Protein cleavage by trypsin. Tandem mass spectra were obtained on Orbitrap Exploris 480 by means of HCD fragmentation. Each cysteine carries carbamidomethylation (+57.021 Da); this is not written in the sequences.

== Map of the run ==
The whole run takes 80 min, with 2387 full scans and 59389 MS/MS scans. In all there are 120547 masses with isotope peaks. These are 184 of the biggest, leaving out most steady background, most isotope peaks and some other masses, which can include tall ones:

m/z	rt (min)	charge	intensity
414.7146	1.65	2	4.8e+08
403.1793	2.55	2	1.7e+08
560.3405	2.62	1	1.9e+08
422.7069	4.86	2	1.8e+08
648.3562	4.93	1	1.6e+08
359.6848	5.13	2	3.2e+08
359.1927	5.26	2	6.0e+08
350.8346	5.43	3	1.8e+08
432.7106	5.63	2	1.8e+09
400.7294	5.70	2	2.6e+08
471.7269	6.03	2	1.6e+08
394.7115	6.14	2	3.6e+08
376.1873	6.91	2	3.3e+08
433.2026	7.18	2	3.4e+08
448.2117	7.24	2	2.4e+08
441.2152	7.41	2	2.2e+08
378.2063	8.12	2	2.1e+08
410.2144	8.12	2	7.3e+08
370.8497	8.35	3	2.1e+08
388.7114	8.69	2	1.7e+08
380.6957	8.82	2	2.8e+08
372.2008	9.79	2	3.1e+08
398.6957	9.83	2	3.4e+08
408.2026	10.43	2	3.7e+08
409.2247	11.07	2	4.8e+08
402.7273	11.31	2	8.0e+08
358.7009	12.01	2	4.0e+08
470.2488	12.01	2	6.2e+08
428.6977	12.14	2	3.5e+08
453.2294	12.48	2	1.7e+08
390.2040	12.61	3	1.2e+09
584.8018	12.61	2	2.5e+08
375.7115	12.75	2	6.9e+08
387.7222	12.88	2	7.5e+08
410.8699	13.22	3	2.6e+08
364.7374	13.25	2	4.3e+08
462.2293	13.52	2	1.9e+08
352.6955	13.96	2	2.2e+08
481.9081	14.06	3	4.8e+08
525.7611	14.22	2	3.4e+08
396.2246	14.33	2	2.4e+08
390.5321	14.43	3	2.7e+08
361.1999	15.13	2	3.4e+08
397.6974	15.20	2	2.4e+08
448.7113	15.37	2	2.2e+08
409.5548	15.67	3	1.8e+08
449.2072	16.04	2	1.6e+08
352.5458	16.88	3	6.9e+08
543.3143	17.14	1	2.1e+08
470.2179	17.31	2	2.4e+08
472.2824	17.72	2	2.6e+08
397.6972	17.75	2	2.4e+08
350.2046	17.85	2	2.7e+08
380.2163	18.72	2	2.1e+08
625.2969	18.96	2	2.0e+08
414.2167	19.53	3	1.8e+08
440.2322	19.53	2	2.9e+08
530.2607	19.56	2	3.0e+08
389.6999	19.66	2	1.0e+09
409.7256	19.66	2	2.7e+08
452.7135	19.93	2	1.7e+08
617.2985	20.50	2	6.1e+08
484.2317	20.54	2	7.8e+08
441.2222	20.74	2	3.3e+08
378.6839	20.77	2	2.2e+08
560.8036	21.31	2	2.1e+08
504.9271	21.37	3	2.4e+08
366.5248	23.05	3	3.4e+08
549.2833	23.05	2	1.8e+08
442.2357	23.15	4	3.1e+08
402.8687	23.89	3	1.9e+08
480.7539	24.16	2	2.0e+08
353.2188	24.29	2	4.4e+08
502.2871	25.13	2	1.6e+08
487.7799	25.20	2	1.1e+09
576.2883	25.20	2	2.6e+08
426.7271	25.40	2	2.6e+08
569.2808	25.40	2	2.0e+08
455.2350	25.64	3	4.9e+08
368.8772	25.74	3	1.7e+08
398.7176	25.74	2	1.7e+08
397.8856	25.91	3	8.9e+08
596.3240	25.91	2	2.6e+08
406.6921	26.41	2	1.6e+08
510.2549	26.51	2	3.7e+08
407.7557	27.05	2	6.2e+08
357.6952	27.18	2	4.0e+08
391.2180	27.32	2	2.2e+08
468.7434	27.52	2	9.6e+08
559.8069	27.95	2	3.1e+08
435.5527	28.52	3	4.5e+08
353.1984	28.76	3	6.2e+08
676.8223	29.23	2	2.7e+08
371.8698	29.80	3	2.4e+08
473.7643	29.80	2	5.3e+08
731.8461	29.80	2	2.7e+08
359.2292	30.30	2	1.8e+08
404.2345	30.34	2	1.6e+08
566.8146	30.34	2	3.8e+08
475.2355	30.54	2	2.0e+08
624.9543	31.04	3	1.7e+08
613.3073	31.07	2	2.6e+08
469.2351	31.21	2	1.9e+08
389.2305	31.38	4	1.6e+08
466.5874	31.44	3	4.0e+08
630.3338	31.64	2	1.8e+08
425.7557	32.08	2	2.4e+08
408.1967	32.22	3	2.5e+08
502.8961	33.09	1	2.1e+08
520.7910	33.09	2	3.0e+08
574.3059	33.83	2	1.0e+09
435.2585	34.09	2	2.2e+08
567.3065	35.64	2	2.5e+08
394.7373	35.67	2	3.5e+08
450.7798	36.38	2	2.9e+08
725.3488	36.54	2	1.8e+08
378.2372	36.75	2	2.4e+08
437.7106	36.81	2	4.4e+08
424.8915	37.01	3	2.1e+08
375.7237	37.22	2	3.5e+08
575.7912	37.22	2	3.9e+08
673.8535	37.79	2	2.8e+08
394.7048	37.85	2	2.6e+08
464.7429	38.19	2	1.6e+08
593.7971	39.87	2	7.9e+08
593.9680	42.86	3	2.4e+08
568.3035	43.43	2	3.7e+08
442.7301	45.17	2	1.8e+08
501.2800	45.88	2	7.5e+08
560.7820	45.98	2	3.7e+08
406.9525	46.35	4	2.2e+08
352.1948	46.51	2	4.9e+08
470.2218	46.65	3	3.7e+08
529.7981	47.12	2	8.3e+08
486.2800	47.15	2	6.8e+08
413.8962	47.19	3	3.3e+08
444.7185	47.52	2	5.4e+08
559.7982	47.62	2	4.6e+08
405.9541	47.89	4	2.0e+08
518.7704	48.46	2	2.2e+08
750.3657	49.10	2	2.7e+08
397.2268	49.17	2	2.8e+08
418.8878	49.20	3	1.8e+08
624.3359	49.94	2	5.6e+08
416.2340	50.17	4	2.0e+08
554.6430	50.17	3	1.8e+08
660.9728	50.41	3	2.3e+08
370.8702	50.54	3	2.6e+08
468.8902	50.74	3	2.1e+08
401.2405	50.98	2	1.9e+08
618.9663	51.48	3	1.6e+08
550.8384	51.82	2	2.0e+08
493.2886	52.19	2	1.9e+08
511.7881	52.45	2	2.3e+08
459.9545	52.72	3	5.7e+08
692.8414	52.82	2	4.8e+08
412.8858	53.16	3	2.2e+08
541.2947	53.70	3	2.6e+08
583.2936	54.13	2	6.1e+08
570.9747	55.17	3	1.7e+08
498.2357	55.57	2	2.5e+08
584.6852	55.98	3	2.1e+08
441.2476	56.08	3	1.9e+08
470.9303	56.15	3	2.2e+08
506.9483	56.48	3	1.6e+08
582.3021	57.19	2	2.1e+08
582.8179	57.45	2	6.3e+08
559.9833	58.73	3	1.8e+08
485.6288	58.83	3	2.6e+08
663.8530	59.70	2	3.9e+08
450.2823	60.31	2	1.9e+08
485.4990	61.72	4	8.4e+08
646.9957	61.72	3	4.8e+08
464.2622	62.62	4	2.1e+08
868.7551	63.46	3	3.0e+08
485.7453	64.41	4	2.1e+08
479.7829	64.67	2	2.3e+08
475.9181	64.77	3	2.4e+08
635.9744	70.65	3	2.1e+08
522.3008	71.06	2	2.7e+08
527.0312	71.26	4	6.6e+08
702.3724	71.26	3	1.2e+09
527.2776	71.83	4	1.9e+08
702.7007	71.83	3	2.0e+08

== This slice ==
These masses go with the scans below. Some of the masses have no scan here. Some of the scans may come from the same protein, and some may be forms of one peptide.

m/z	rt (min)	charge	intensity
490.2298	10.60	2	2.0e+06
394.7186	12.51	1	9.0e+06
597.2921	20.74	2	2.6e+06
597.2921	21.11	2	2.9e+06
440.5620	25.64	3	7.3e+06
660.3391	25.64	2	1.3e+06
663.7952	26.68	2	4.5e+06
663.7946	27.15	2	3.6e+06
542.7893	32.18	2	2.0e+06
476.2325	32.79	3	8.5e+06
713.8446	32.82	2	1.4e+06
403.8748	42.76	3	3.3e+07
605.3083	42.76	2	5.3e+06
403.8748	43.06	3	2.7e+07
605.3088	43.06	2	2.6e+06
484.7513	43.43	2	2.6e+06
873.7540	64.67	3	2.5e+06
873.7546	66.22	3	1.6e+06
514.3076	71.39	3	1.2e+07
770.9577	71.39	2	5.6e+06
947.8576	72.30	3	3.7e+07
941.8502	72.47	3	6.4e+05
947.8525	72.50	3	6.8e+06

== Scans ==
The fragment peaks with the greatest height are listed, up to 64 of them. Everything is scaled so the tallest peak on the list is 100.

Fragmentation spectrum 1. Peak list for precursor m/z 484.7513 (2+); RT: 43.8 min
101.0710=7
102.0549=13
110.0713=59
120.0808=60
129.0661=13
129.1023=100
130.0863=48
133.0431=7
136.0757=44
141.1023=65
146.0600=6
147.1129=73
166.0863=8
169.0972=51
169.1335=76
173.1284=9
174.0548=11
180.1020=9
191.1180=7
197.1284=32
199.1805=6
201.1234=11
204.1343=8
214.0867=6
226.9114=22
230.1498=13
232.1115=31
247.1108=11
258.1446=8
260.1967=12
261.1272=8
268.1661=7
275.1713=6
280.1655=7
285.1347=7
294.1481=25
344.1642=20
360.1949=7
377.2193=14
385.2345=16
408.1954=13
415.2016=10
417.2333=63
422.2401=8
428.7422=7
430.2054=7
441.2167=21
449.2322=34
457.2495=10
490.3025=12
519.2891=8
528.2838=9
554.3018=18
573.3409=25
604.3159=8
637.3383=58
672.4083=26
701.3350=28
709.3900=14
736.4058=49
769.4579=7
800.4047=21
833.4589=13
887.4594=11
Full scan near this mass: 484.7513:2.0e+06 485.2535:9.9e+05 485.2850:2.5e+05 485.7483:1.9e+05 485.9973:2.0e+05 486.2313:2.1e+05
Fragment annotation: 147.1129 is y1, 294.1481 is y2, 441.2167 is y3, 554.3018 is y4, 701.3350 is y5, 800.4047 is y6, 449.2322 is y7(2+), 169.0972 is b2, 268.1661 is b3, 415.2016 is b4, 528.2838 is b5, 129.1023 is y1-H2O, 130.0863 is y1-NH3, 230.1498 is y2-CH4SO, 377.2193 is y3-CH4SO, 490.3025 is y4-CH4SO, 637.3383 is y5-CH4SO, 736.4058 is y6-CH4SO, 833.4589 is y7-CH4SO, 417.2333 is y7-CH4SO(2+), 141.1023 is a2, 344.1642 is PVM(ox) internal, 360.1949 is VM(ox)L internal, 408.1954 is M(ox)LF internal, 457.2495 is PVM(ox)L internal, 604.3159 is PVM(ox)LF internal, 120.0808 is imm F
Call: APVM(ox)LFM(ox)K (0.99)

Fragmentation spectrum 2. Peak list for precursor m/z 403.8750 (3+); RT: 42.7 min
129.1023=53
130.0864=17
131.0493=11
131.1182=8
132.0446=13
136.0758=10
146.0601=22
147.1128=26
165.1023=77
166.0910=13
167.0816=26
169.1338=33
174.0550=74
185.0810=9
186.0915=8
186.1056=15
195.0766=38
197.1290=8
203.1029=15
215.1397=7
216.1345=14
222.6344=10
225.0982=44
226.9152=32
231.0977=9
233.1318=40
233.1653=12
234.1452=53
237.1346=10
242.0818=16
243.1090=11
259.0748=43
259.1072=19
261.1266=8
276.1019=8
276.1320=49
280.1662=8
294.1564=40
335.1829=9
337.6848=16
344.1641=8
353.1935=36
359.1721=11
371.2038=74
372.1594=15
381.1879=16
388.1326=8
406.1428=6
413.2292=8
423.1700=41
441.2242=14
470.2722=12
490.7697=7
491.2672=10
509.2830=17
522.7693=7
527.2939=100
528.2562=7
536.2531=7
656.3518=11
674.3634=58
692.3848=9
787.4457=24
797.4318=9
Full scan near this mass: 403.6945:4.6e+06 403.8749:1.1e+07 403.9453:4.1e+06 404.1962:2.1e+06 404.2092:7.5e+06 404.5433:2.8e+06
Fragment annotation: 147.1128 is y1, 234.1452 is y2, 371.2038 is y3, 186.1056 is y3(2+), 470.2722 is y4, 527.2939 is y5, 674.3634 is y6, 337.6848 is y6(2+), 787.4457 is y7, 276.1320 is b2, 423.1700 is b3, 536.2531 is b4, 129.1023 is y1-H2O, 130.0864 is y1-NH3, 216.1345 is y2-H2O, 353.1935 is y3-H2O, 509.2830 is y5-H2O, 656.3518 is y6-H2O, 522.7693 is y9-H2O(2+), 259.1072 is b2-NH3, 359.1721 is b3-CH4SO, 406.1428 is b3-NH3, 225.0982 is HS internal, 233.1318 is M(ox)L-CO internal, 237.1346 is VH internal, 261.1266 is M(ox)L internal, 276.1019 is QM(ox) internal, 294.1564 is GVH internal, 381.1879 is GVHS internal, 441.2242 is FGVH internal
Call: FQM(ox)LFGVHSK (0.99)

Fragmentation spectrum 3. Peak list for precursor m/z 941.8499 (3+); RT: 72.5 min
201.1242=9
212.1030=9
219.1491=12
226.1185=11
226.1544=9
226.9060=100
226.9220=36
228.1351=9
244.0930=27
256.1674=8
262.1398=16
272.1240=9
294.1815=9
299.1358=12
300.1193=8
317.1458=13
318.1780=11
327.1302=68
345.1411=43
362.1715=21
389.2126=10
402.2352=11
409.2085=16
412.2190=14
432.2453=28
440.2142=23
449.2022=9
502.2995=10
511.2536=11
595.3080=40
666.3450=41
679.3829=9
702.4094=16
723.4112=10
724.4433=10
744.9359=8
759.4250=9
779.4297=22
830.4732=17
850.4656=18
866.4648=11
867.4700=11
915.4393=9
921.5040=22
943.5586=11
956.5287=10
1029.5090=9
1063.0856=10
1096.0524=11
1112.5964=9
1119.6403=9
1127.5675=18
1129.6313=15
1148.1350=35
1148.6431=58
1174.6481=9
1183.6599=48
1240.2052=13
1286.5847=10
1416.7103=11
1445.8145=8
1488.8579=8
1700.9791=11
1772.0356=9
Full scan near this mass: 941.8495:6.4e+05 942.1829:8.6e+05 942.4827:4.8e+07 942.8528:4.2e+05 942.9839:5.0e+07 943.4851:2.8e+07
Fragment annotation: 262.1398 is y2, 432.2453 is y4, 595.3080 is y5, 666.3450 is y6, 779.4297 is y7, 850.4656 is y8, 921.5040 is y9, 1416.7103 is y14, 956.5287 is y18(2+), 1063.0856 is y20(2+), 1148.1350 is y22(2+), 1183.6599 is y23(2+), 1240.2052 is y24(2+), 244.0930 is b3, 345.1411 is b4, 1174.6481 is y23-H2O(2+), 327.1302 is b4-H2O, 440.2142 is b5-H2O, 511.2536 is b6-H2O, 317.1458 is a4, 228.1351 is LN internal, 256.1674 is AAI internal, 412.2190 is PTAAA internal, 449.2022 is YGLD internal, 1148.6431 is y22(2+) iso1
Call: DAGTIAGLNVLRIIN(-nh3)EPTAAAIAYGLDK (0.65)

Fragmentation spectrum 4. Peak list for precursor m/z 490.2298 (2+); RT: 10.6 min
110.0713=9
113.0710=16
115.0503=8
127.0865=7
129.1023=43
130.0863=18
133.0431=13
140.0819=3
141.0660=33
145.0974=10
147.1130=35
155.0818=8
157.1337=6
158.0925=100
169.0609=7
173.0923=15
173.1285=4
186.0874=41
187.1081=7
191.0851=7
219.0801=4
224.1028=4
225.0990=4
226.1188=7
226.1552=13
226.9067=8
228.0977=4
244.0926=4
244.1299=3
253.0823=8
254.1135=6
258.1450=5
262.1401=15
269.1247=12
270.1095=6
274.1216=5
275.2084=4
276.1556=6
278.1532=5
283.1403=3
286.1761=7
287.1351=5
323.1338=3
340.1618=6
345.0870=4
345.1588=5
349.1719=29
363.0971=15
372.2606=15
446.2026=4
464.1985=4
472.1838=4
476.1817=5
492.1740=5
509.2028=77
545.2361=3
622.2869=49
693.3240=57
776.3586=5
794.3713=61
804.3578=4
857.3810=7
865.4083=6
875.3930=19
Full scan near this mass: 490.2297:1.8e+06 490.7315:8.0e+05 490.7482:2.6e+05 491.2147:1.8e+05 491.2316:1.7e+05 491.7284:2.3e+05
Fragment annotation: 147.1130 is y1, 262.1401 is y2, 349.1719 is y3, 509.2028 is y4, 622.2869 is y5, 693.3240 is y6, 794.3713 is y7, 865.4083 is y8, 186.0874 is b2, 287.1351 is b3, 129.1023 is y1-H2O, 130.0863 is y1-NH3, 244.1299 is y2-H2O, 492.1740 is y4-NH3, 776.3586 is y7-H2O, 169.0609 is b2-NH3, 269.1247 is b3-H2O, 270.1095 is b3-NH3, 340.1618 is b4-H2O, 158.0925 is a2, 145.0974 is AT-CO internal, 155.0818 is AT-H2O internal, 173.0923 is AT internal, 274.1216 is IC internal, 286.1761 is TAI internal, 345.0870 is CSD-H2O internal, 345.1588 is AIC internal, 363.0971 is CSD internal, 476.1817 is ICSD internal, 133.0431 is imm C(cam)
Call: NATAICSDK (0.99)

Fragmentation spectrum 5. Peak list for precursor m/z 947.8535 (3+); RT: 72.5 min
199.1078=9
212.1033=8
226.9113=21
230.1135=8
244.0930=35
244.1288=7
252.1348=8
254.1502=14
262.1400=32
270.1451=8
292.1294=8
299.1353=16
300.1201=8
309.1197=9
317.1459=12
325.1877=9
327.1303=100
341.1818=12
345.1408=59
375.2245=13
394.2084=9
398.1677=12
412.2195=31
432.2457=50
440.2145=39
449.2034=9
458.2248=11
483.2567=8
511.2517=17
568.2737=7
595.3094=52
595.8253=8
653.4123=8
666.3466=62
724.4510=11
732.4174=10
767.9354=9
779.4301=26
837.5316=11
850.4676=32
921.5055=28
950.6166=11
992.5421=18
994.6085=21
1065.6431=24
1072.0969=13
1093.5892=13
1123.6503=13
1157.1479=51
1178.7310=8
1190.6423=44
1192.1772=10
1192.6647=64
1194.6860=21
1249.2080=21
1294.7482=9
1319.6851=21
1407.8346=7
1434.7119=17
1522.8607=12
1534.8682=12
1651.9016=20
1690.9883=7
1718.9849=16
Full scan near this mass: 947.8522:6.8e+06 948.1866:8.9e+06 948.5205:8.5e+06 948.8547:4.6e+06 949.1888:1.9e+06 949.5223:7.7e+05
Fragment annotation: 262.1400 is y2, 375.2245 is y3, 432.2457 is y4, 595.3094 is y5, 666.3466 is y6, 779.4301 is y7, 850.4676 is y8, 921.5055 is y9, 992.5421 is y10, 1093.5892 is y11, 1190.6423 is y12, 595.8253 is y12(2+), 1319.6851 is y13, 1434.7119 is y14, 1072.0969 is y20(2+), 1157.1479 is y22(2+), 1192.6647 is y23(2+), 1249.2080 is y24(2+), 244.0930 is b3, 345.1408 is b4, 458.2248 is b5, 1294.7482 is b13, 1407.8346 is b14, 1522.8607 is b15, 1651.9016 is b16, 244.1288 is y2-H2O, 327.1303 is b4-H2O, 440.2145 is b5-H2O, 511.2517 is b6-H2O, 568.2737 is b7-H2O, 317.1459 is a4, 199.1078 is PT internal, 212.1033 is AGT-H2O internal, 230.1135 is AGT internal, 252.1348 is PTA-H2O internal, 270.1451 is PTA internal, 292.1294 is AYG internal, 341.1818 is PTAA internal, 412.2195 is PTAAA internal, 449.2034 is YGLD internal
Call: DAGTIAGLNVLRIIN(deam)EPTAAAIAYGLDK (0.99)

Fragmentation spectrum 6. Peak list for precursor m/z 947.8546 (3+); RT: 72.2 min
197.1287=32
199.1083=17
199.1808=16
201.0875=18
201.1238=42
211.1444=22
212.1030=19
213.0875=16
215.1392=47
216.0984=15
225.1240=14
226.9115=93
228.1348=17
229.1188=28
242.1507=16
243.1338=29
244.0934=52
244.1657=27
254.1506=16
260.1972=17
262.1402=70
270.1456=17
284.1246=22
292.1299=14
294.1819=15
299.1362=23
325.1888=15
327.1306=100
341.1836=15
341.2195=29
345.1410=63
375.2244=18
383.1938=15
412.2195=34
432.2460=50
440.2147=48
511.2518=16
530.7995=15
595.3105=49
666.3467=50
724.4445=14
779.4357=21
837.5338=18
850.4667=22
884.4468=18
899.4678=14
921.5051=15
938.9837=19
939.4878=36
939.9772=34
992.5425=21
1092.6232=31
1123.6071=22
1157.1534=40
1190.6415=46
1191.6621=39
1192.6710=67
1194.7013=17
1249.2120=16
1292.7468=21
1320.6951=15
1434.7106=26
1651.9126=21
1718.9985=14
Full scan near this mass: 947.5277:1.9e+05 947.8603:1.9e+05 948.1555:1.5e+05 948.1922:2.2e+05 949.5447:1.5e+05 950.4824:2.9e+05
Same precursor as scan 5 and at about the same time. Recurring here: that scan's y8, y9, y10, y12, y14, y22(2+), y23(2+) and y24(2+).
Fragment annotation: 262.1402 is y2, 375.2244 is y3, 432.2460 is y4, 595.3105 is y5, 666.3467 is y6, 779.4357 is y7, 850.4667 is y8, 921.5051 is y9, 992.5425 is y10, 1190.6415 is y12, 1434.7106 is y14, 1157.1534 is y22(2+), 1192.6710 is y23(2+), 1249.2120 is y24(2+), 244.0934 is b3, 345.1410 is b4, 1651.9126 is b16, 327.1306 is b4-H2O, 440.2147 is b5-H2O, 511.2518 is b6-H2O, 216.0984 is a3, 197.1287 is TI-H2O internal, 199.1083 is PT internal, 201.1238 is IN(deam)-CO internal, 215.1392 is TI internal, 228.1348 is LN internal, 229.1188 is IN(deam) internal, 242.1507 is IAG internal, 270.1456 is PTA internal, 292.1299 is AYG internal, 341.1836 is PTAA internal, 412.2195 is PTAAA internal
Call: DAGTIAGLNVLRIIN(deam)EPTAAAIAYGLDK (0.90) or DAGTIAGLN(deam)VLRIINEPTAAAIAYGLDK (0.05)
Too few site-determining ions to place the modification firmly.

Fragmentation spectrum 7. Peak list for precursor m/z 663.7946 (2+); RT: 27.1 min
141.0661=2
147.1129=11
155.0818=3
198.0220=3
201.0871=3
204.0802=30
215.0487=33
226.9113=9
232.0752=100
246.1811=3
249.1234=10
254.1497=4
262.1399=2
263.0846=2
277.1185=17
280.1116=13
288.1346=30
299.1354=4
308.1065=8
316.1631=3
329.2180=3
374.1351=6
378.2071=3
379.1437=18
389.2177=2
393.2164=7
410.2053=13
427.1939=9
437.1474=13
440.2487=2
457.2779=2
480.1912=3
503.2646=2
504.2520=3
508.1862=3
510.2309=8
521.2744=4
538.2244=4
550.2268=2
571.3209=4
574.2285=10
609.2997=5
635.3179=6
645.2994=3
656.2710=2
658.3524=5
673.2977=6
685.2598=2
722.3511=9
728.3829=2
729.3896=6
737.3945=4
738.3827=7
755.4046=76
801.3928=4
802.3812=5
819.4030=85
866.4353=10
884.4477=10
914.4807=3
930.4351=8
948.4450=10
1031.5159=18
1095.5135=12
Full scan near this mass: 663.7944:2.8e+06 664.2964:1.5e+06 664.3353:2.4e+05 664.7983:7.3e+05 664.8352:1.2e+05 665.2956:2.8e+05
Fragment annotation: 147.1129 is y1, 246.1811 is y2, 393.2164 is y3, 521.2744 is y4, 635.3179 is y5, 722.3511 is y6, 819.4030 is y7, 410.2053 is y7(2+), 948.4450 is y8, 1095.5135 is y9, 232.0752 is b2, 379.1437 is b3, 508.1862 is b4, 329.2180 is y3-CH4SO, 457.2779 is y4-CH4SO, 503.2646 is y4-H2O, 504.2520 is y4-NH3, 571.3209 is y5-CH4SO, 658.3524 is y6-CH4SO, 755.4046 is y7-CH4SO, 801.3928 is y7-H2O, 802.3812 is y7-NH3, 378.2071 is y7-CH4SO(2+), 884.4477 is y8-CH4SO, 930.4351 is y8-H2O, 1031.5159 is y9-CH4SO, 204.0802 is a2, 480.1912 is a4, 249.1234 is FE-CO internal, 277.1185 is FE internal, 280.1116 is CF-CO internal, 299.1354 is PSN internal, 308.1065 is CF internal, 427.1939 is PSNQ internal, 437.1474 is CFE internal, 574.2285 is PSNQM(ox) internal, 673.2977 is PSNQM(ox)V internal
Call: ACFEPSNQM(ox)VK (0.99)

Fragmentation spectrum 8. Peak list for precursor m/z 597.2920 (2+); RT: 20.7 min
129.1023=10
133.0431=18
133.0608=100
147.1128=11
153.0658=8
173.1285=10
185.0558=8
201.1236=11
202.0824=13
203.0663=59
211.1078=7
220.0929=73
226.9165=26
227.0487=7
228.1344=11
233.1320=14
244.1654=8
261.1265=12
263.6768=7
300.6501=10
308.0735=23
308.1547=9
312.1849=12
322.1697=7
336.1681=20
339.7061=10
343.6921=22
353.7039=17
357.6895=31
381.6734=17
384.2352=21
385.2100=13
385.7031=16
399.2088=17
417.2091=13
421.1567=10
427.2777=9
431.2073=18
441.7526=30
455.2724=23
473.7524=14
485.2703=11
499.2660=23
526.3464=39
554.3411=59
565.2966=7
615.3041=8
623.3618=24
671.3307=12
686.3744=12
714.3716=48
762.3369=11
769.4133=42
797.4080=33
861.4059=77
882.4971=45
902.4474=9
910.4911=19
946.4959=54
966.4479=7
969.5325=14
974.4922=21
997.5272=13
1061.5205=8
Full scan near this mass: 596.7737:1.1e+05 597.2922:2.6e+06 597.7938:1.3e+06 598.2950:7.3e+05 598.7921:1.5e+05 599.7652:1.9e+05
Fragment annotation: 133.0608 is y1, 220.0929 is y2, 966.4479 is y8, 228.1344 is b2, 384.2352 is b3, 455.2724 is b4, 554.3411 is b5, 714.3716 is b6, 357.6895 is b6(2+), 861.4059 is b7, 431.2073 is b7(2+), 974.4922 is b8, 1061.5205 is b9, 202.0824 is y2-H2O, 203.0663 is y2-NH3, 902.4474 is y8-CH4SO, 211.1078 is b2-NH3, 797.4080 is b7-CH4SO, 910.4911 is b8-CH4SO, 997.5272 is b9-CH4SO, 427.2777 is a4, 526.3464 is a5, 686.3744 is a6, 946.4959 is a8, 565.2966 is prec-CH4SO(2+), 173.1285 is LS-CO internal, 201.1236 is LS internal, 233.1320 is M(ox)L-CO internal, 261.1265 is M(ox)L internal, 308.0735 is CM(ox) internal, 421.1567 is CM(ox)L internal, 133.0431 is imm C(cam)
Call: VQRAVCM(ox)LSN (0.99)

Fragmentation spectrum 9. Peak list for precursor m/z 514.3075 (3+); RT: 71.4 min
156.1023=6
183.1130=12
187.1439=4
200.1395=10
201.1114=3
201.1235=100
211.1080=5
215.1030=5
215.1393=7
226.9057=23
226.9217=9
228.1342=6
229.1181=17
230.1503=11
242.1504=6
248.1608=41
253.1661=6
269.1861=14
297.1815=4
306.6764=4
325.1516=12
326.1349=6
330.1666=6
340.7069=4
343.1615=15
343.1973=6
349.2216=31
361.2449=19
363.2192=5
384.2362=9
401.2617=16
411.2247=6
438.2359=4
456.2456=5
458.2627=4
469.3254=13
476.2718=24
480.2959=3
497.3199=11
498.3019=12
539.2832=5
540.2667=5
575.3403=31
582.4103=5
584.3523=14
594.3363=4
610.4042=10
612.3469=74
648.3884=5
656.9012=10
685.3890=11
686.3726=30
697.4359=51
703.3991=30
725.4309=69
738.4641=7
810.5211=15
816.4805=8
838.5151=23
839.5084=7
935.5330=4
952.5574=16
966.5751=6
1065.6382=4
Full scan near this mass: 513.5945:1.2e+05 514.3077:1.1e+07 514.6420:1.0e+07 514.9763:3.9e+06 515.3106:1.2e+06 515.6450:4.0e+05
Fragment annotation: 248.1608 is y2, 361.2449 is y3, 476.2718 is y4, 575.3403 is y5, 703.3991 is y6, 816.4805 is y7, 656.9012 is y11(2+), 229.1181 is b2, 498.3019 is b4, 612.3469 is b5, 306.6764 is b5(2+), 725.4309 is b6, 363.2192 is b6(2+), 838.5151 is b7, 966.5751 is b8, 1065.6382 is b9, 230.1503 is y2-H2O, 458.2627 is y4-H2O, 685.3890 is y6-H2O, 686.3726 is y6-NH3, 343.1973 is y6-H2O(2+), 648.3884 is y11-NH3(2+), 211.1080 is b2-H2O, 480.2959 is b4-H2O, 594.3363 is b5-H2O, 201.1235 is a2, 584.3523 is a5, 697.4359 is a6, 810.5211 is a7, 187.1439 is LT-CO internal, 200.1395 is NL-CO internal, 215.1030 is VD internal, 215.1393 is LT internal, 228.1342 is NL internal, 242.1504 is LQ internal, 330.1666 is DLT internal, 343.1615 is QVD internal, 384.2362 is LRN internal, 456.2456 is LQVD internal, 497.3199 is LLRN internal
Call: DLLRNLLQVDLTK (0.99)

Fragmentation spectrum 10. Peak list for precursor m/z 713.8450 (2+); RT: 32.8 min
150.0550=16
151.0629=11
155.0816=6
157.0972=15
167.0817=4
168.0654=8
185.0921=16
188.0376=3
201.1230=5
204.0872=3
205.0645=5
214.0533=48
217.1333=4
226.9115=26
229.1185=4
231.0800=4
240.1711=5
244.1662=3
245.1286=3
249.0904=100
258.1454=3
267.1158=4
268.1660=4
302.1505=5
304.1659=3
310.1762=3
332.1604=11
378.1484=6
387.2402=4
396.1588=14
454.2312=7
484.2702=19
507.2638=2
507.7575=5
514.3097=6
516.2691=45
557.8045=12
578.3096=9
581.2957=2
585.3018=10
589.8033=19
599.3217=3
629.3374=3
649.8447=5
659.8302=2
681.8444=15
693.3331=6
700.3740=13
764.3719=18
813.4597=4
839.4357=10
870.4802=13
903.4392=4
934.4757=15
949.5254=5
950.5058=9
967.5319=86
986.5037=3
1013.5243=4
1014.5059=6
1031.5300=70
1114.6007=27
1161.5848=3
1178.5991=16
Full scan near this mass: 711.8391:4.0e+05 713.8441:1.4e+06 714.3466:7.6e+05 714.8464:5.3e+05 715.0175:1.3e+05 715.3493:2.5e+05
Fragment annotation: 578.3096 is y4, 693.3331 is y5, 764.3719 is y6, 934.4757 is y8, 1031.5300 is y9, 516.2691 is y9(2+), 396.1588 is b3, 258.1454 is y2-NH3, 514.3097 is y4-CH4SO, 629.3374 is y5-CH4SO, 700.3740 is y6-CH4SO, 813.4597 is y7-CH4SO, 870.4802 is y8-CH4SO, 967.5319 is y9-CH4SO, 1013.5243 is y9-H2O, 1014.5059 is y9-NH3, 484.2702 is y9-CH4SO(2+), 507.2638 is y9-H2O(2+), 507.7575 is y9-NH3(2+), 378.1484 is b3-H2O, 681.8444 is prec-CH4SO(2+), 268.1660 is PGI internal, 454.2312 is PGIAD internal
Call: TMYPGIADRM(ox)QK (0.85)

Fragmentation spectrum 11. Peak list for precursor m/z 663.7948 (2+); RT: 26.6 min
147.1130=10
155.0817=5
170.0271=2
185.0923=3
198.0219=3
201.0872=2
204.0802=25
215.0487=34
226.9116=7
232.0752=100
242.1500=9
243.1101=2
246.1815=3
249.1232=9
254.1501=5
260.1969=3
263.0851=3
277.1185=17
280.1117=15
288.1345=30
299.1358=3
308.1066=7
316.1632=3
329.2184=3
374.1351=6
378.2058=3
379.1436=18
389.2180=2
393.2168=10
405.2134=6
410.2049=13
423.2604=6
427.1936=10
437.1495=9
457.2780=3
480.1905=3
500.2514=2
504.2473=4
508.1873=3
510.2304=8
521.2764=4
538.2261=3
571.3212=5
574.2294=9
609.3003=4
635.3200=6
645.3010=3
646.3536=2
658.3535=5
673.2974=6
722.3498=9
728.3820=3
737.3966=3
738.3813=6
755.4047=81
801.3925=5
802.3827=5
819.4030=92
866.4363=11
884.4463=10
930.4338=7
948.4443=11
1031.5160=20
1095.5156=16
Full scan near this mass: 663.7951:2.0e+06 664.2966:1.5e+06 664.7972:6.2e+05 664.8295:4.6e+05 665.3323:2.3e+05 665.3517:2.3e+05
Same precursor as scan 7 and at about the same time. The peaks in common include scan 7's y3, y4, y5, y6, y7, y7(2+), y8 and y9.
Fragment annotation: 147.1130 is y1, 246.1815 is y2, 393.2168 is y3, 521.2764 is y4, 635.3200 is y5, 722.3498 is y6, 819.4030 is y7, 410.2049 is y7(2+), 948.4443 is y8, 1095.5156 is y9, 232.0752 is b2, 379.1436 is b3, 508.1873 is b4, 329.2184 is y3-CH4SO, 457.2780 is y4-CH4SO, 504.2473 is y4-NH3, 571.3212 is y5-CH4SO, 658.3535 is y6-CH4SO, 755.4047 is y7-CH4SO, 801.3925 is y7-H2O, 802.3827 is y7-NH3, 378.2058 is y7-CH4SO(2+), 884.4463 is y8-CH4SO, 930.4338 is y8-H2O, 1031.5160 is y9-CH4SO, 204.0802 is a2, 480.1905 is a4, 185.0923 is PS internal, 243.1101 is NQ internal, 249.1232 is FE-CO internal, 277.1185 is FE internal, 280.1117 is CF-CO internal, 299.1358 is PSN internal, 308.1066 is CF internal, 427.1936 is PSNQ internal, 437.1495 is CFE internal, 574.2294 is PSNQM(ox) internal, 673.2974 is PSNQM(ox)V internal
Call: ACFEPSNQM(ox)VK (0.99)

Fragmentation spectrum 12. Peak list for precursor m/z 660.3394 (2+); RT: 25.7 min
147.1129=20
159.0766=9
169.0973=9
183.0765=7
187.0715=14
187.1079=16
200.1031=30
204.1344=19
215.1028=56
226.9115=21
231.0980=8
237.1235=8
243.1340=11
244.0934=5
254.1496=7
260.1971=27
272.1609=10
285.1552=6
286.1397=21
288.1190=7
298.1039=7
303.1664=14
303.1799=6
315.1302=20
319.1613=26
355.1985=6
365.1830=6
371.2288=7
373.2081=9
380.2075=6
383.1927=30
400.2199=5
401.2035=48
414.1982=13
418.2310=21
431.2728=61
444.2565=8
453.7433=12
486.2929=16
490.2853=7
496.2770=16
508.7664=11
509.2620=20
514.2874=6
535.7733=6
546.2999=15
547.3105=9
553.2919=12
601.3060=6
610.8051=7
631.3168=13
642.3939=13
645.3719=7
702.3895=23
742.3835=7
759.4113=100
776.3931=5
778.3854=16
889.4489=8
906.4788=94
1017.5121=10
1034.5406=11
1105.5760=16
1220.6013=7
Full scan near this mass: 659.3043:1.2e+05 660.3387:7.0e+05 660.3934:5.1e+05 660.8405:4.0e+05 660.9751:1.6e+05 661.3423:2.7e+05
Fragment annotation: 147.1129 is y1, 431.2728 is y3, 546.2999 is y4, 645.3719 is y5, 702.3895 is y6, 759.4113 is y7, 380.2075 is y7(2+), 906.4788 is y8, 453.7433 is y8(2+), 1034.5406 is y9, 1105.5760 is y10, 553.2919 is y10(2+), 1220.6013 is y11, 610.8051 is y11(2+), 215.1028 is b2, 286.1397 is b3, 414.1982 is b4, 742.3835 is y7-NH3, 889.4489 is y8-NH3, 1017.5121 is y9-NH3, 508.7664 is y9-H2O(2+), 509.2620 is y9-NH3(2+), 187.1079 is a2, 159.0766 is DA-CO internal, 187.0715 is DA internal, 200.1031 is AQ internal, 244.0934 is DQ internal, 315.1302 is DAQ internal
Call: VDAQFGGVDQRK (0.99)

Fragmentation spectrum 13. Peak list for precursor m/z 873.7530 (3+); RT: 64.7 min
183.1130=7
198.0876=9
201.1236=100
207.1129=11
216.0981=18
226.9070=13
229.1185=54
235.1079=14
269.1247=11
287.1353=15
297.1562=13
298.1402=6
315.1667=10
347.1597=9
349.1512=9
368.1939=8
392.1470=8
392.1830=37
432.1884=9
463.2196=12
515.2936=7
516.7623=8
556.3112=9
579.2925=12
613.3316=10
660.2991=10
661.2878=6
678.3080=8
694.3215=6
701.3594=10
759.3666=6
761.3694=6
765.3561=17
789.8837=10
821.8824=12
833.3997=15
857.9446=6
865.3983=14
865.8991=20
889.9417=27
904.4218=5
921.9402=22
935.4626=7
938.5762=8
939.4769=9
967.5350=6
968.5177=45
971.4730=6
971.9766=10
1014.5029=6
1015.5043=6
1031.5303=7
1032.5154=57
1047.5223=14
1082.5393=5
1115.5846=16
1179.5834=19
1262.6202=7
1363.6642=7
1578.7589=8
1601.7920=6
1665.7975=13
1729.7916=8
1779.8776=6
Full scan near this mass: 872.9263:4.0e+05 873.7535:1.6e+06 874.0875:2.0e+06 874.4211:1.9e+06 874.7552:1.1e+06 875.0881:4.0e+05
Fragment annotation: 579.2925 is y4, 694.3215 is y5, 765.3561 is y6, 935.4626 is y8, 1032.5154 is y9, 516.7623 is y9(2+), 821.8824 is y15(2+), 1729.7916 is y16, 865.3983 is y16(2+), 921.9402 is y17(2+), 971.4730 is y18(2+), 229.1185 is b2, 392.1830 is b3, 463.2196 is b4, 678.3080 is b6, 515.2936 is y4-CH4SO, 701.3594 is y6-CH4SO, 968.5177 is y9-CH4SO, 1014.5029 is y9-H2O, 1262.6202 is y11-CH4SO, 1363.6642 is y12-CH4SO, 1578.7589 is y15-CH4SO, 789.8837 is y15-CH4SO(2+), 1665.7975 is y16-CH4SO, 833.3997 is y16-CH4SO(2+), 889.9417 is y17-CH4SO(2+), 939.4769 is y18-CH4SO(2+), 660.2991 is b6-H2O, 661.2878 is b6-NH3, 759.3666 is b7-H2O, 201.1236 is a2, 198.0876 is NT-H2O internal, 207.1129 is YA-CO internal, 216.0981 is NT internal, 235.1079 is YA internal, 269.1247 is ANT-H2O internal, 287.1353 is ANT internal, 297.1562 is NTV-H2O internal, 315.1667 is NTV internal, 349.1512 is YAN internal, 865.8991 is y16(2+) iso1, 971.9766 is y18(2+) iso1, 1015.5043 is y9-H2O iso1
Call: DLYANTVLSGGTTMYPGIADRM(ox)Q(deam)K (0.99)

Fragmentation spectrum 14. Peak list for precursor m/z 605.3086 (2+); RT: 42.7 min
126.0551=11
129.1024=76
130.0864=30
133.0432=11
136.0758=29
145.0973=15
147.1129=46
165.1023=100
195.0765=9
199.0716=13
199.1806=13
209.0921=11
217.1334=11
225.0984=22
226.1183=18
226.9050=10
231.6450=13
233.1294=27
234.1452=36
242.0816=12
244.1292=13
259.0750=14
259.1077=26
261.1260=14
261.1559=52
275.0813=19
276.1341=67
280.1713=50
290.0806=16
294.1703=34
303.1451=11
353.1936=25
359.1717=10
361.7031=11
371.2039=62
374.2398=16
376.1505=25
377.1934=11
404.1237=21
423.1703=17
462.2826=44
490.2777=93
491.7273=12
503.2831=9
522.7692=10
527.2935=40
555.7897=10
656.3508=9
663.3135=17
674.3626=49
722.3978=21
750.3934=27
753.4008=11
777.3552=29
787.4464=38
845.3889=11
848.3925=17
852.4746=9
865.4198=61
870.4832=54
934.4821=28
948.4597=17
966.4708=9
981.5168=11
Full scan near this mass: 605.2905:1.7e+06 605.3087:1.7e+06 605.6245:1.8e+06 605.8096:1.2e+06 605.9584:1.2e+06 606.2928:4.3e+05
Same neutral mass as scan 2, in a different charge state and at about the same time. The peaks in common include that scan's b2, b3, y1, y2, y3, y5, y6 and y7.
Fragment annotation: 147.1129 is y1, 234.1452 is y2, 371.2039 is y3, 527.2935 is y5, 674.3626 is y6, 787.4464 is y7, 934.4821 is y8, 276.1341 is b2, 423.1703 is b3, 129.1024 is y1-H2O, 130.0864 is y1-NH3, 353.1936 is y3-H2O, 656.3508 is y6-H2O, 870.4832 is y8-CH4SO, 522.7692 is y9-H2O(2+), 259.1077 is b2-NH3, 359.1717 is b3-CH4SO
Call: FQM(ox)LFGVHSK (0.99)

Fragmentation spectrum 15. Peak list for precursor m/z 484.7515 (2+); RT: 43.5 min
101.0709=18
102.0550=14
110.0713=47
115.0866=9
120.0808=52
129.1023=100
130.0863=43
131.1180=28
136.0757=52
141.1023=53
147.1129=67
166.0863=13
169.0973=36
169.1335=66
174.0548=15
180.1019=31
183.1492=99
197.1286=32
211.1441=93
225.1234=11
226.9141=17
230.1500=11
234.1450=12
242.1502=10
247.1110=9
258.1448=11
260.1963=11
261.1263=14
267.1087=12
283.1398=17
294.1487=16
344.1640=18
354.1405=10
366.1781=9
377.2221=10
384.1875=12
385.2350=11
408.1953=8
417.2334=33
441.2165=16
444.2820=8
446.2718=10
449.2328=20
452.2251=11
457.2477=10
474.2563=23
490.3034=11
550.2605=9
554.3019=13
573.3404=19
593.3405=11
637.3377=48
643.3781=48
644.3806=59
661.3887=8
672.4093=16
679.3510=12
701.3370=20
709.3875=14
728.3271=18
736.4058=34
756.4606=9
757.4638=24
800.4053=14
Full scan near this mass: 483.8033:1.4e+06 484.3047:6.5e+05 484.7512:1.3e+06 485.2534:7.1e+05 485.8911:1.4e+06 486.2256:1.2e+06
Same precursor as scan 1 and at about the same time. The peaks in common include that scan's b2, y1, y2, y3, y4, y5, y6 and y7(2+).
Fragment annotation: 147.1129 is y1, 294.1487 is y2, 441.2165 is y3, 554.3019 is y4, 701.3370 is y5, 800.4053 is y6, 449.2328 is y7(2+), 169.0973 is b2, 129.1023 is y1-H2O, 130.0863 is y1-NH3, 230.1500 is y2-CH4SO, 490.3034 is y4-CH4SO, 637.3377 is y5-CH4SO, 736.4058 is y6-CH4SO, 417.2334 is y7-CH4SO(2+), 141.1023 is a2, 344.1640 is PVM(ox) internal, 408.1953 is M(ox)LF internal, 457.2477 is PVM(ox)L internal, 120.0808 is imm F
Call: APVM(ox)LFM(ox)K (0.99)

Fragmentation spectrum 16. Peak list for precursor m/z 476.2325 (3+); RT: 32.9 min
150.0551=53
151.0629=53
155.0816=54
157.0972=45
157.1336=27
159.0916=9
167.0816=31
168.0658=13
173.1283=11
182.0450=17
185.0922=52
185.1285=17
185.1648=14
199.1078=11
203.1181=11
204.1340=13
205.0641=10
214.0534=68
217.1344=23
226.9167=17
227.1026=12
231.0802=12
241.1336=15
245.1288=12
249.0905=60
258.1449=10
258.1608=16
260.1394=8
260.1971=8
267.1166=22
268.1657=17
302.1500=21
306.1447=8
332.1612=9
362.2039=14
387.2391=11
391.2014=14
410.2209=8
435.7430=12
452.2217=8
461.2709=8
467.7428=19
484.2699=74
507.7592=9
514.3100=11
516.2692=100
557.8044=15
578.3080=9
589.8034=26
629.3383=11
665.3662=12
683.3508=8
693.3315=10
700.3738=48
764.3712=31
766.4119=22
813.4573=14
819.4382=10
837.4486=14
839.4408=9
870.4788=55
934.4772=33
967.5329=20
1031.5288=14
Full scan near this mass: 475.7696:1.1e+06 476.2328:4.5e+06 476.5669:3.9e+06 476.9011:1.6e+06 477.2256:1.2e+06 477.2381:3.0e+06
Same neutral mass as scan 10, in a different charge state and at about the same time. Recurring here: that scan's y4, y5, y6, y8, y9 and y9(2+).
Fragment annotation: 578.3080 is y4, 693.3315 is y5, 764.3712 is y6, 934.4772 is y8, 467.7428 is y8(2+), 1031.5288 is y9, 516.2692 is y9(2+), 258.1449 is y2-NH3, 514.3100 is y4-CH4SO, 629.3383 is y5-CH4SO, 700.3738 is y6-CH4SO, 813.4573 is y7-CH4SO, 870.4788 is y8-CH4SO, 435.7430 is y8-CH4SO(2+), 967.5329 is y9-CH4SO, 484.2699 is y9-CH4SO(2+), 507.7592 is y9-NH3(2+)
Call: TMYPGIADRM(ox)QK (0.85)

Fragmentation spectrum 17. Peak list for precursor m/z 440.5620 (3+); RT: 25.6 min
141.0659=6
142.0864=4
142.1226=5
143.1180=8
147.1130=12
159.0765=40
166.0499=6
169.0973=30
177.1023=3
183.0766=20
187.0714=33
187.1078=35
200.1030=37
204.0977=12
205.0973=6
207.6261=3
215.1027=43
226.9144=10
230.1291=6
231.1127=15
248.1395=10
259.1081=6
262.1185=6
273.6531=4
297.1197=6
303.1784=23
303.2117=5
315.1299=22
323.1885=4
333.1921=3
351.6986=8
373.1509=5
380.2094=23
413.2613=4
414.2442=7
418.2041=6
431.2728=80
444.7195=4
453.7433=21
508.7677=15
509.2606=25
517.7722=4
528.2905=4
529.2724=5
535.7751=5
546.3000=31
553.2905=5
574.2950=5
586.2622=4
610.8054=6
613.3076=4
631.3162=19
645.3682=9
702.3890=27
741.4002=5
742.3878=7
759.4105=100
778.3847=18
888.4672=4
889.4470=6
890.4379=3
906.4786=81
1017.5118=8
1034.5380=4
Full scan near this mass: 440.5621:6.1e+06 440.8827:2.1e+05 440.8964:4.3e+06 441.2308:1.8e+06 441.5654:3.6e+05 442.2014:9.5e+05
Same neutral mass as scan 12, in a different charge state and at about the same time. Recurring here: that scan's y6, y7, y7(2+), y8, y8(2+), y9, y10(2+) and y11(2+).
Fragment annotation: 147.1130 is y1, 303.2117 is y2, 431.2728 is y3, 546.3000 is y4, 273.6531 is y4(2+), 645.3682 is y5, 323.1885 is y5(2+), 702.3890 is y6, 351.6986 is y6(2+), 759.4105 is y7, 380.2094 is y7(2+), 906.4786 is y8, 453.7433 is y8(2+), 1034.5380 is y9, 517.7722 is y9(2+), 553.2905 is y10(2+), 610.8054 is y11(2+), 215.1027 is b2, 413.2613 is y3-H2O, 414.2442 is y3-NH3, 207.6261 is y3-NH3(2+), 528.2905 is y4-H2O, 529.2724 is y4-NH3, 741.4002 is y7-H2O, 742.3878 is y7-NH3, 888.4672 is y8-H2O, 889.4470 is y8-NH3, 1017.5118 is y9-NH3, 508.7677 is y9-H2O(2+), 509.2606 is y9-NH3(2+), 187.1078 is a2, 159.0765 is DA-CO internal, 177.1023 is FG-CO internal, 187.0714 is DA internal, 200.1030 is AQ internal, 205.0973 is FG internal, 262.1185 is FGG internal, 315.1299 is DAQ internal
Call: VDAQFGGVDQRK (0.99)

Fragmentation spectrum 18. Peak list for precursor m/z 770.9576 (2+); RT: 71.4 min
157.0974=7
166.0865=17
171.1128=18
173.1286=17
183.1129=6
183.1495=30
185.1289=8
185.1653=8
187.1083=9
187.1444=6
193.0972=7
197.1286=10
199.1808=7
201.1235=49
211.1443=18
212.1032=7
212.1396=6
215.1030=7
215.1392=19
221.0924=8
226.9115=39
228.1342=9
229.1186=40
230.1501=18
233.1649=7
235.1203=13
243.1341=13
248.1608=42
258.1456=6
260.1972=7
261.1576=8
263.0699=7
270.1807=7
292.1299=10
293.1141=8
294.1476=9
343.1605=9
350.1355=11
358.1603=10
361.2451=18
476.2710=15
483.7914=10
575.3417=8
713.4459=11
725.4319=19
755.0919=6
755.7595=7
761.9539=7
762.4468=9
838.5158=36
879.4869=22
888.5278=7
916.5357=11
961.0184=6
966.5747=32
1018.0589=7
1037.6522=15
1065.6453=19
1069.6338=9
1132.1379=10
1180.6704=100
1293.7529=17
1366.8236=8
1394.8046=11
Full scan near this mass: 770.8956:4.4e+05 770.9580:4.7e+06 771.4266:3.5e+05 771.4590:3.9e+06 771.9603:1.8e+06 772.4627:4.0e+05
The same neutral mass as scan 9, in a different charge state and at about the same time. The peaks in common include scan 9's b6, b7, b8, b9, y2, y3, y4 and y5.
Fragment annotation: 248.1608 is y2, 361.2451 is y3, 476.2710 is y4, 575.3417 is y5, 713.4459 is y12(2+), 229.1186 is b2, 725.4319 is b6, 838.5158 is b7, 966.5747 is b8, 483.7914 is b8(2+), 1065.6453 is b9, 1180.6704 is b10, 1293.7529 is b11, 1394.8046 is b12, 230.1501 is y2-H2O, 201.1235 is a2, 1037.6522 is a9, 761.9539 is prec-H2O(2+), 762.4468 is prec-NH3(2+), 187.1083 is VD-CO internal, 187.1444 is LT-CO internal, 197.1286 is LT-H2O internal, 215.1030 is VD internal, 215.1392 is LT internal, 228.1342 is NL internal, 343.1605 is QVD internal
Call: DLLRNLLQVDLTK (0.99)

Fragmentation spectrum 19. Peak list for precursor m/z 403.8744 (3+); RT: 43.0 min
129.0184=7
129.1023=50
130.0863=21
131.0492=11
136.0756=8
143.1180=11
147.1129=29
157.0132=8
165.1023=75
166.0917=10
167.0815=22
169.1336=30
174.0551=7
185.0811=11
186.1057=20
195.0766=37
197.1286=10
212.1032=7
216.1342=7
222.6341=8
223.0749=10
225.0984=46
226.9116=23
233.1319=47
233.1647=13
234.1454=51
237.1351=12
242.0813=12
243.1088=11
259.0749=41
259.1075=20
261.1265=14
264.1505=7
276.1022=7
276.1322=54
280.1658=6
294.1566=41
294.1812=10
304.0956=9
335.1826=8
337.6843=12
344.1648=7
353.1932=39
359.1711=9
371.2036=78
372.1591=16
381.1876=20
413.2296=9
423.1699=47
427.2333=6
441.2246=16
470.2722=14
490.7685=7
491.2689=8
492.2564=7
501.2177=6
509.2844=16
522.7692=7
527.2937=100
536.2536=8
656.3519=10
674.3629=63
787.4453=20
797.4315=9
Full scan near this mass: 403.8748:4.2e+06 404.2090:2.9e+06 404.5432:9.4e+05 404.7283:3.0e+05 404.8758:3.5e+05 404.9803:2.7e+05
Same neutral mass as scan 14, at another charge and at about the same time. Shared peaks include scan 14's b2, b3, y1, y2, y3, y5, y6 and y7.
Fragment annotation: 147.1129 is y1, 234.1454 is y2, 371.2036 is y3, 186.1057 is y3(2+), 470.2722 is y4, 527.2937 is y5, 264.1505 is y5(2+), 674.3629 is y6, 337.6843 is y6(2+), 787.4453 is y7, 276.1322 is b2, 423.1699 is b3, 536.2536 is b4, 129.1023 is y1-H2O, 130.0863 is y1-NH3, 216.1342 is y2-H2O, 353.1932 is y3-H2O, 509.2844 is y5-H2O, 656.3519 is y6-H2O, 522.7692 is y9-H2O(2+), 259.1075 is b2-NH3, 359.1711 is b3-CH4SO, 225.0984 is HS internal, 233.1319 is M(ox)L-CO internal, 237.1351 is VH internal, 261.1265 is M(ox)L internal, 276.1022 is QM(ox) internal, 294.1566 is GVH internal, 381.1876 is GVHS internal, 441.2246 is FGVH internal
Call: FQM(ox)LFGVHSK (0.99)

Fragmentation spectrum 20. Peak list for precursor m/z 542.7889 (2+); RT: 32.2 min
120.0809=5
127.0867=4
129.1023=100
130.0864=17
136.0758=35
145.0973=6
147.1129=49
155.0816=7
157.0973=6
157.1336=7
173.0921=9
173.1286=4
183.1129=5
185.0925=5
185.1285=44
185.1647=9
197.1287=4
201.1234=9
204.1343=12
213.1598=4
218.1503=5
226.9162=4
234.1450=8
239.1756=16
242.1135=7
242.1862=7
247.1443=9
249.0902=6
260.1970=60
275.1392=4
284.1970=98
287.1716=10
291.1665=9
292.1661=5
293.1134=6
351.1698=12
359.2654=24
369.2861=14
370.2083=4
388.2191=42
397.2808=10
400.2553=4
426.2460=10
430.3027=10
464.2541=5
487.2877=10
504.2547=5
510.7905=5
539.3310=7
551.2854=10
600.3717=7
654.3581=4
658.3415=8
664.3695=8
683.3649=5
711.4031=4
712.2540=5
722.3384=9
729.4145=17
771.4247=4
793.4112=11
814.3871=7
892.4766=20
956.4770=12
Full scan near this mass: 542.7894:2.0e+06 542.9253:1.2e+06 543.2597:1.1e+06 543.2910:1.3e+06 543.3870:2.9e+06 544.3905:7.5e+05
Fragment annotation: 147.1129 is y1, 204.1343 is y2, 351.1698 is y3, 464.2541 is y4, 551.2854 is y5, 793.4112 is y7, 956.4770 is y8, 292.1661 is b2, 129.1023 is y1-H2O, 130.0864 is y1-NH3, 287.1716 is y3-CH4SO, 400.2553 is y4-CH4SO, 487.2877 is y5-CH4SO, 729.4145 is y7-CH4SO, 892.4766 is y8-CH4SO, 275.1392 is b2-NH3, 388.2191 is b3-NH3, 510.7905 is prec-CH4SO(2+), 136.0758 is imm Y
Call: KYLESLM(ox)GK (0.99)

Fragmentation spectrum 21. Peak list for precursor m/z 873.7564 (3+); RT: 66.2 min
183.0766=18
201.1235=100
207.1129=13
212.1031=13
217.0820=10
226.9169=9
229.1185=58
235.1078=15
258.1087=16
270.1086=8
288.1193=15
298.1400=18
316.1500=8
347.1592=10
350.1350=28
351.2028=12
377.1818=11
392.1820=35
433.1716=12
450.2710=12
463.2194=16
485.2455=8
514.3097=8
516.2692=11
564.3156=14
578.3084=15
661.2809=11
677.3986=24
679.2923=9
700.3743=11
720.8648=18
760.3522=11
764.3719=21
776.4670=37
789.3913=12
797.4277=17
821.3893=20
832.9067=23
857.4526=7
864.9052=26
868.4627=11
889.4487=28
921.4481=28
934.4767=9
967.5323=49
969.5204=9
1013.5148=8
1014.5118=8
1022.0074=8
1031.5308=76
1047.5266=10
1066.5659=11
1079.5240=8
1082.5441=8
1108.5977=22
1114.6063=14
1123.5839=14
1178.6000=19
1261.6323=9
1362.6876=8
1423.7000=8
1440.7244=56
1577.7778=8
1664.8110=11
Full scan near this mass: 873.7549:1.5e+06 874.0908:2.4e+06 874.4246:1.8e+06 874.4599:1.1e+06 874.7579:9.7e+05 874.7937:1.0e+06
The same precursor as scan 13, but 2 min later. A modification may sit on another residue here, which would move the fragments between the two sites. The peaks in common include scan 13's b2, b3 and b4.
Fragment annotation: 578.3084 is y4, 764.3719 is y6, 934.4767 is y8, 1031.5308 is y9, 516.2692 is y9(2+), 821.3893 is y15(2+), 864.9052 is y16(2+), 921.4481 is y17(2+), 229.1185 is b2, 392.1820 is b3, 463.2194 is b4, 679.2923 is b6, 514.3097 is y4-CH4SO, 700.3743 is y6-CH4SO, 967.5323 is y9-CH4SO, 1013.5148 is y9-H2O, 1014.5118 is y9-NH3, 1261.6323 is y11-CH4SO, 1362.6876 is y12-CH4SO, 1577.7778 is y15-CH4SO, 789.3913 is y15-CH4SO(2+), 1664.8110 is y16-CH4SO, 832.9067 is y16-CH4SO(2+), 889.4487 is y17-CH4SO(2+), 661.2809 is b6-H2O, 760.3522 is b7-H2O, 201.1235 is a2, 270.1086 is AN(deam)T-H2O internal, 288.1193 is AN(deam)T internal, 298.1400 is N(deam)TV-H2O internal, 316.1500 is N(deam)TV internal, 350.1350 is YAN(deam) internal
Call: DLYAN(deam)TVLSGGTTMYPGIADRM(ox)QK (0.75)

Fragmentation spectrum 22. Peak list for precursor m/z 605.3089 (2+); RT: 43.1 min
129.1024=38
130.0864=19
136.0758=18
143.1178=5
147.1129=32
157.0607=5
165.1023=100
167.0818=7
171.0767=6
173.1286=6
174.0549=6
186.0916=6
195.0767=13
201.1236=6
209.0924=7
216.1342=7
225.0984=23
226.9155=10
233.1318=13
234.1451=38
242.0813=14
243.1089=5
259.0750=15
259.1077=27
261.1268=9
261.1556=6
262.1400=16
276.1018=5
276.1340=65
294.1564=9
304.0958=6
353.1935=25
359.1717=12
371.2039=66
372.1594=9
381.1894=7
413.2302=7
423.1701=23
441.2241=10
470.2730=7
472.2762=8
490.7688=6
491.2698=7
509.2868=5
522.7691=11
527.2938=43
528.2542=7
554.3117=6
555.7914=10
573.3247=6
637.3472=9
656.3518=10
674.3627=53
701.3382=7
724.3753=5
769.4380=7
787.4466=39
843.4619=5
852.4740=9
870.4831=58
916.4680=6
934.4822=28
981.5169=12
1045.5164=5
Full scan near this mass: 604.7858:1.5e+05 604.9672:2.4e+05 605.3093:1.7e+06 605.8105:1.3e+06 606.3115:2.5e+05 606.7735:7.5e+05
The same neutral mass as scan 2, at another charge and at about the same time. The peaks in common include that scan's b3, y1, y2, y3, y4, y5, y6 and y7.
Fragment annotation: 147.1129 is y1, 234.1451 is y2, 371.2039 is y3, 470.2730 is y4, 527.2938 is y5, 674.3627 is y6, 787.4466 is y7, 934.4822 is y8, 276.1340 is b2, 423.1701 is b3, 129.1024 is y1-H2O, 130.0864 is y1-NH3, 216.1342 is y2-H2O, 353.1935 is y3-H2O, 509.2868 is y5-H2O, 656.3518 is y6-H2O, 769.4380 is y7-H2O, 870.4831 is y8-CH4SO, 916.4680 is y8-H2O, 1045.5164 is y9-NH3, 522.7691 is y9-H2O(2+), 259.1077 is b2-NH3, 359.1717 is b3-CH4SO, 225.0984 is HS internal, 233.1318 is M(ox)L-CO internal, 261.1268 is M(ox)L internal, 276.1018 is QM(ox) internal, 294.1564 is GVH internal, 381.1894 is GVHS internal, 441.2241 is FGVH internal
Call: FQM(ox)LFGVHSK (0.99)

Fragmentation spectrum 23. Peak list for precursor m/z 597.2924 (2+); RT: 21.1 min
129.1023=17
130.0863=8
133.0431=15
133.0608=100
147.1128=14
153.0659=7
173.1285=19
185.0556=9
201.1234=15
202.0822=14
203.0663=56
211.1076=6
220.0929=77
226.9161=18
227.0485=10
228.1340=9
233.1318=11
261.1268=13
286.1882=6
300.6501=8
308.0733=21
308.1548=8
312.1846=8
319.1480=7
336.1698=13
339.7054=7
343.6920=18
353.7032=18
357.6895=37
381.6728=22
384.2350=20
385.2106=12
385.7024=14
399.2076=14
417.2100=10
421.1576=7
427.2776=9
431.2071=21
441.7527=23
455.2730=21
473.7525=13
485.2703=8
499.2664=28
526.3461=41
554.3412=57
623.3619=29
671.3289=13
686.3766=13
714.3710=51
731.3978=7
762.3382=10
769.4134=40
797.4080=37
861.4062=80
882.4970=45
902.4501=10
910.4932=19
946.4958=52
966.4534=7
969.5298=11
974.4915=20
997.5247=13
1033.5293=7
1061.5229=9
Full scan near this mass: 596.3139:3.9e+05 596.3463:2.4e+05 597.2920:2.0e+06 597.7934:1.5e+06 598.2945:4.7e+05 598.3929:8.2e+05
The same precursor as scan 8 and at about the same time. Recurring here: scan 8's b6(2+), b7, b7(2+), b8, b9, y1, y2 and y8.
Fragment annotation: 133.0608 is y1, 220.0929 is y2, 966.4534 is y8, 228.1340 is b2, 384.2350 is b3, 455.2730 is b4, 554.3412 is b5, 714.3710 is b6, 357.6895 is b6(2+), 861.4062 is b7, 431.2071 is b7(2+), 974.4915 is b8, 1061.5229 is b9, 202.0822 is y2-H2O, 203.0663 is y2-NH3, 902.4501 is y8-CH4SO, 211.1076 is b2-NH3, 797.4080 is b7-CH4SO, 910.4932 is b8-CH4SO, 997.5247 is b9-CH4SO, 427.2776 is a4, 526.3461 is a5, 686.3766 is a6, 946.4958 is a8, 1033.5293 is a9, 173.1285 is LS-CO internal, 201.1234 is LS internal, 233.1318 is M(ox)L-CO internal, 261.1268 is M(ox)L internal, 308.0733 is CM(ox) internal, 421.1576 is CM(ox)L internal, 133.0431 is imm C(cam)
Call: VQRAVCM(ox)LSN (0.99)

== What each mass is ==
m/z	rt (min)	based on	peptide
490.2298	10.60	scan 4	NATAICSDK
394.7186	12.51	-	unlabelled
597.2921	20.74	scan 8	VQRAVCM(ox)LSN
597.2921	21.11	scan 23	VQRAVCM(ox)LSN
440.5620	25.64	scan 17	VDAQFGGVDQRK
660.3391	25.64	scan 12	VDAQFGGVDQRK
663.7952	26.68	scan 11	ACFEPSNQM(ox)VK
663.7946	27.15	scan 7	ACFEPSNQM(ox)VK
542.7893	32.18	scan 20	KYLESLM(ox)GK
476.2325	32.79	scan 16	TMYPGIADRM(ox)QK
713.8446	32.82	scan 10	TMYPGIADRM(ox)QK
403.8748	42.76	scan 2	FQM(ox)LFGVHSK
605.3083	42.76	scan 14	FQM(ox)LFGVHSK
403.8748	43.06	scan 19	FQM(ox)LFGVHSK
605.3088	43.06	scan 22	FQM(ox)LFGVHSK
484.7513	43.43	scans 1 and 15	APVM(ox)LFM(ox)K
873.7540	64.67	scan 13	DLYANTVLSGGTTMYPGIADRM(ox)Q(deam)K
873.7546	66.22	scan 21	DLYAN(deam)TVLSGGTTMYPGIADRM(ox)QK (uncertain)
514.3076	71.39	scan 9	DLLRNLLQVDLTK
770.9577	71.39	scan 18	DLLRNLLQVDLTK
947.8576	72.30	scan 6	DAGTIAGLNVLRIIN(deam)EPTAAAIAYGLDK (site uncertain)
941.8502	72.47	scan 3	DAGTIAGLNVLRIIN(-nh3)EPTAAAIAYGLDK (uncertain)
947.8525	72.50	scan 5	DAGTIAGLNVLRIIN(deam)EPTAAAIAYGLDK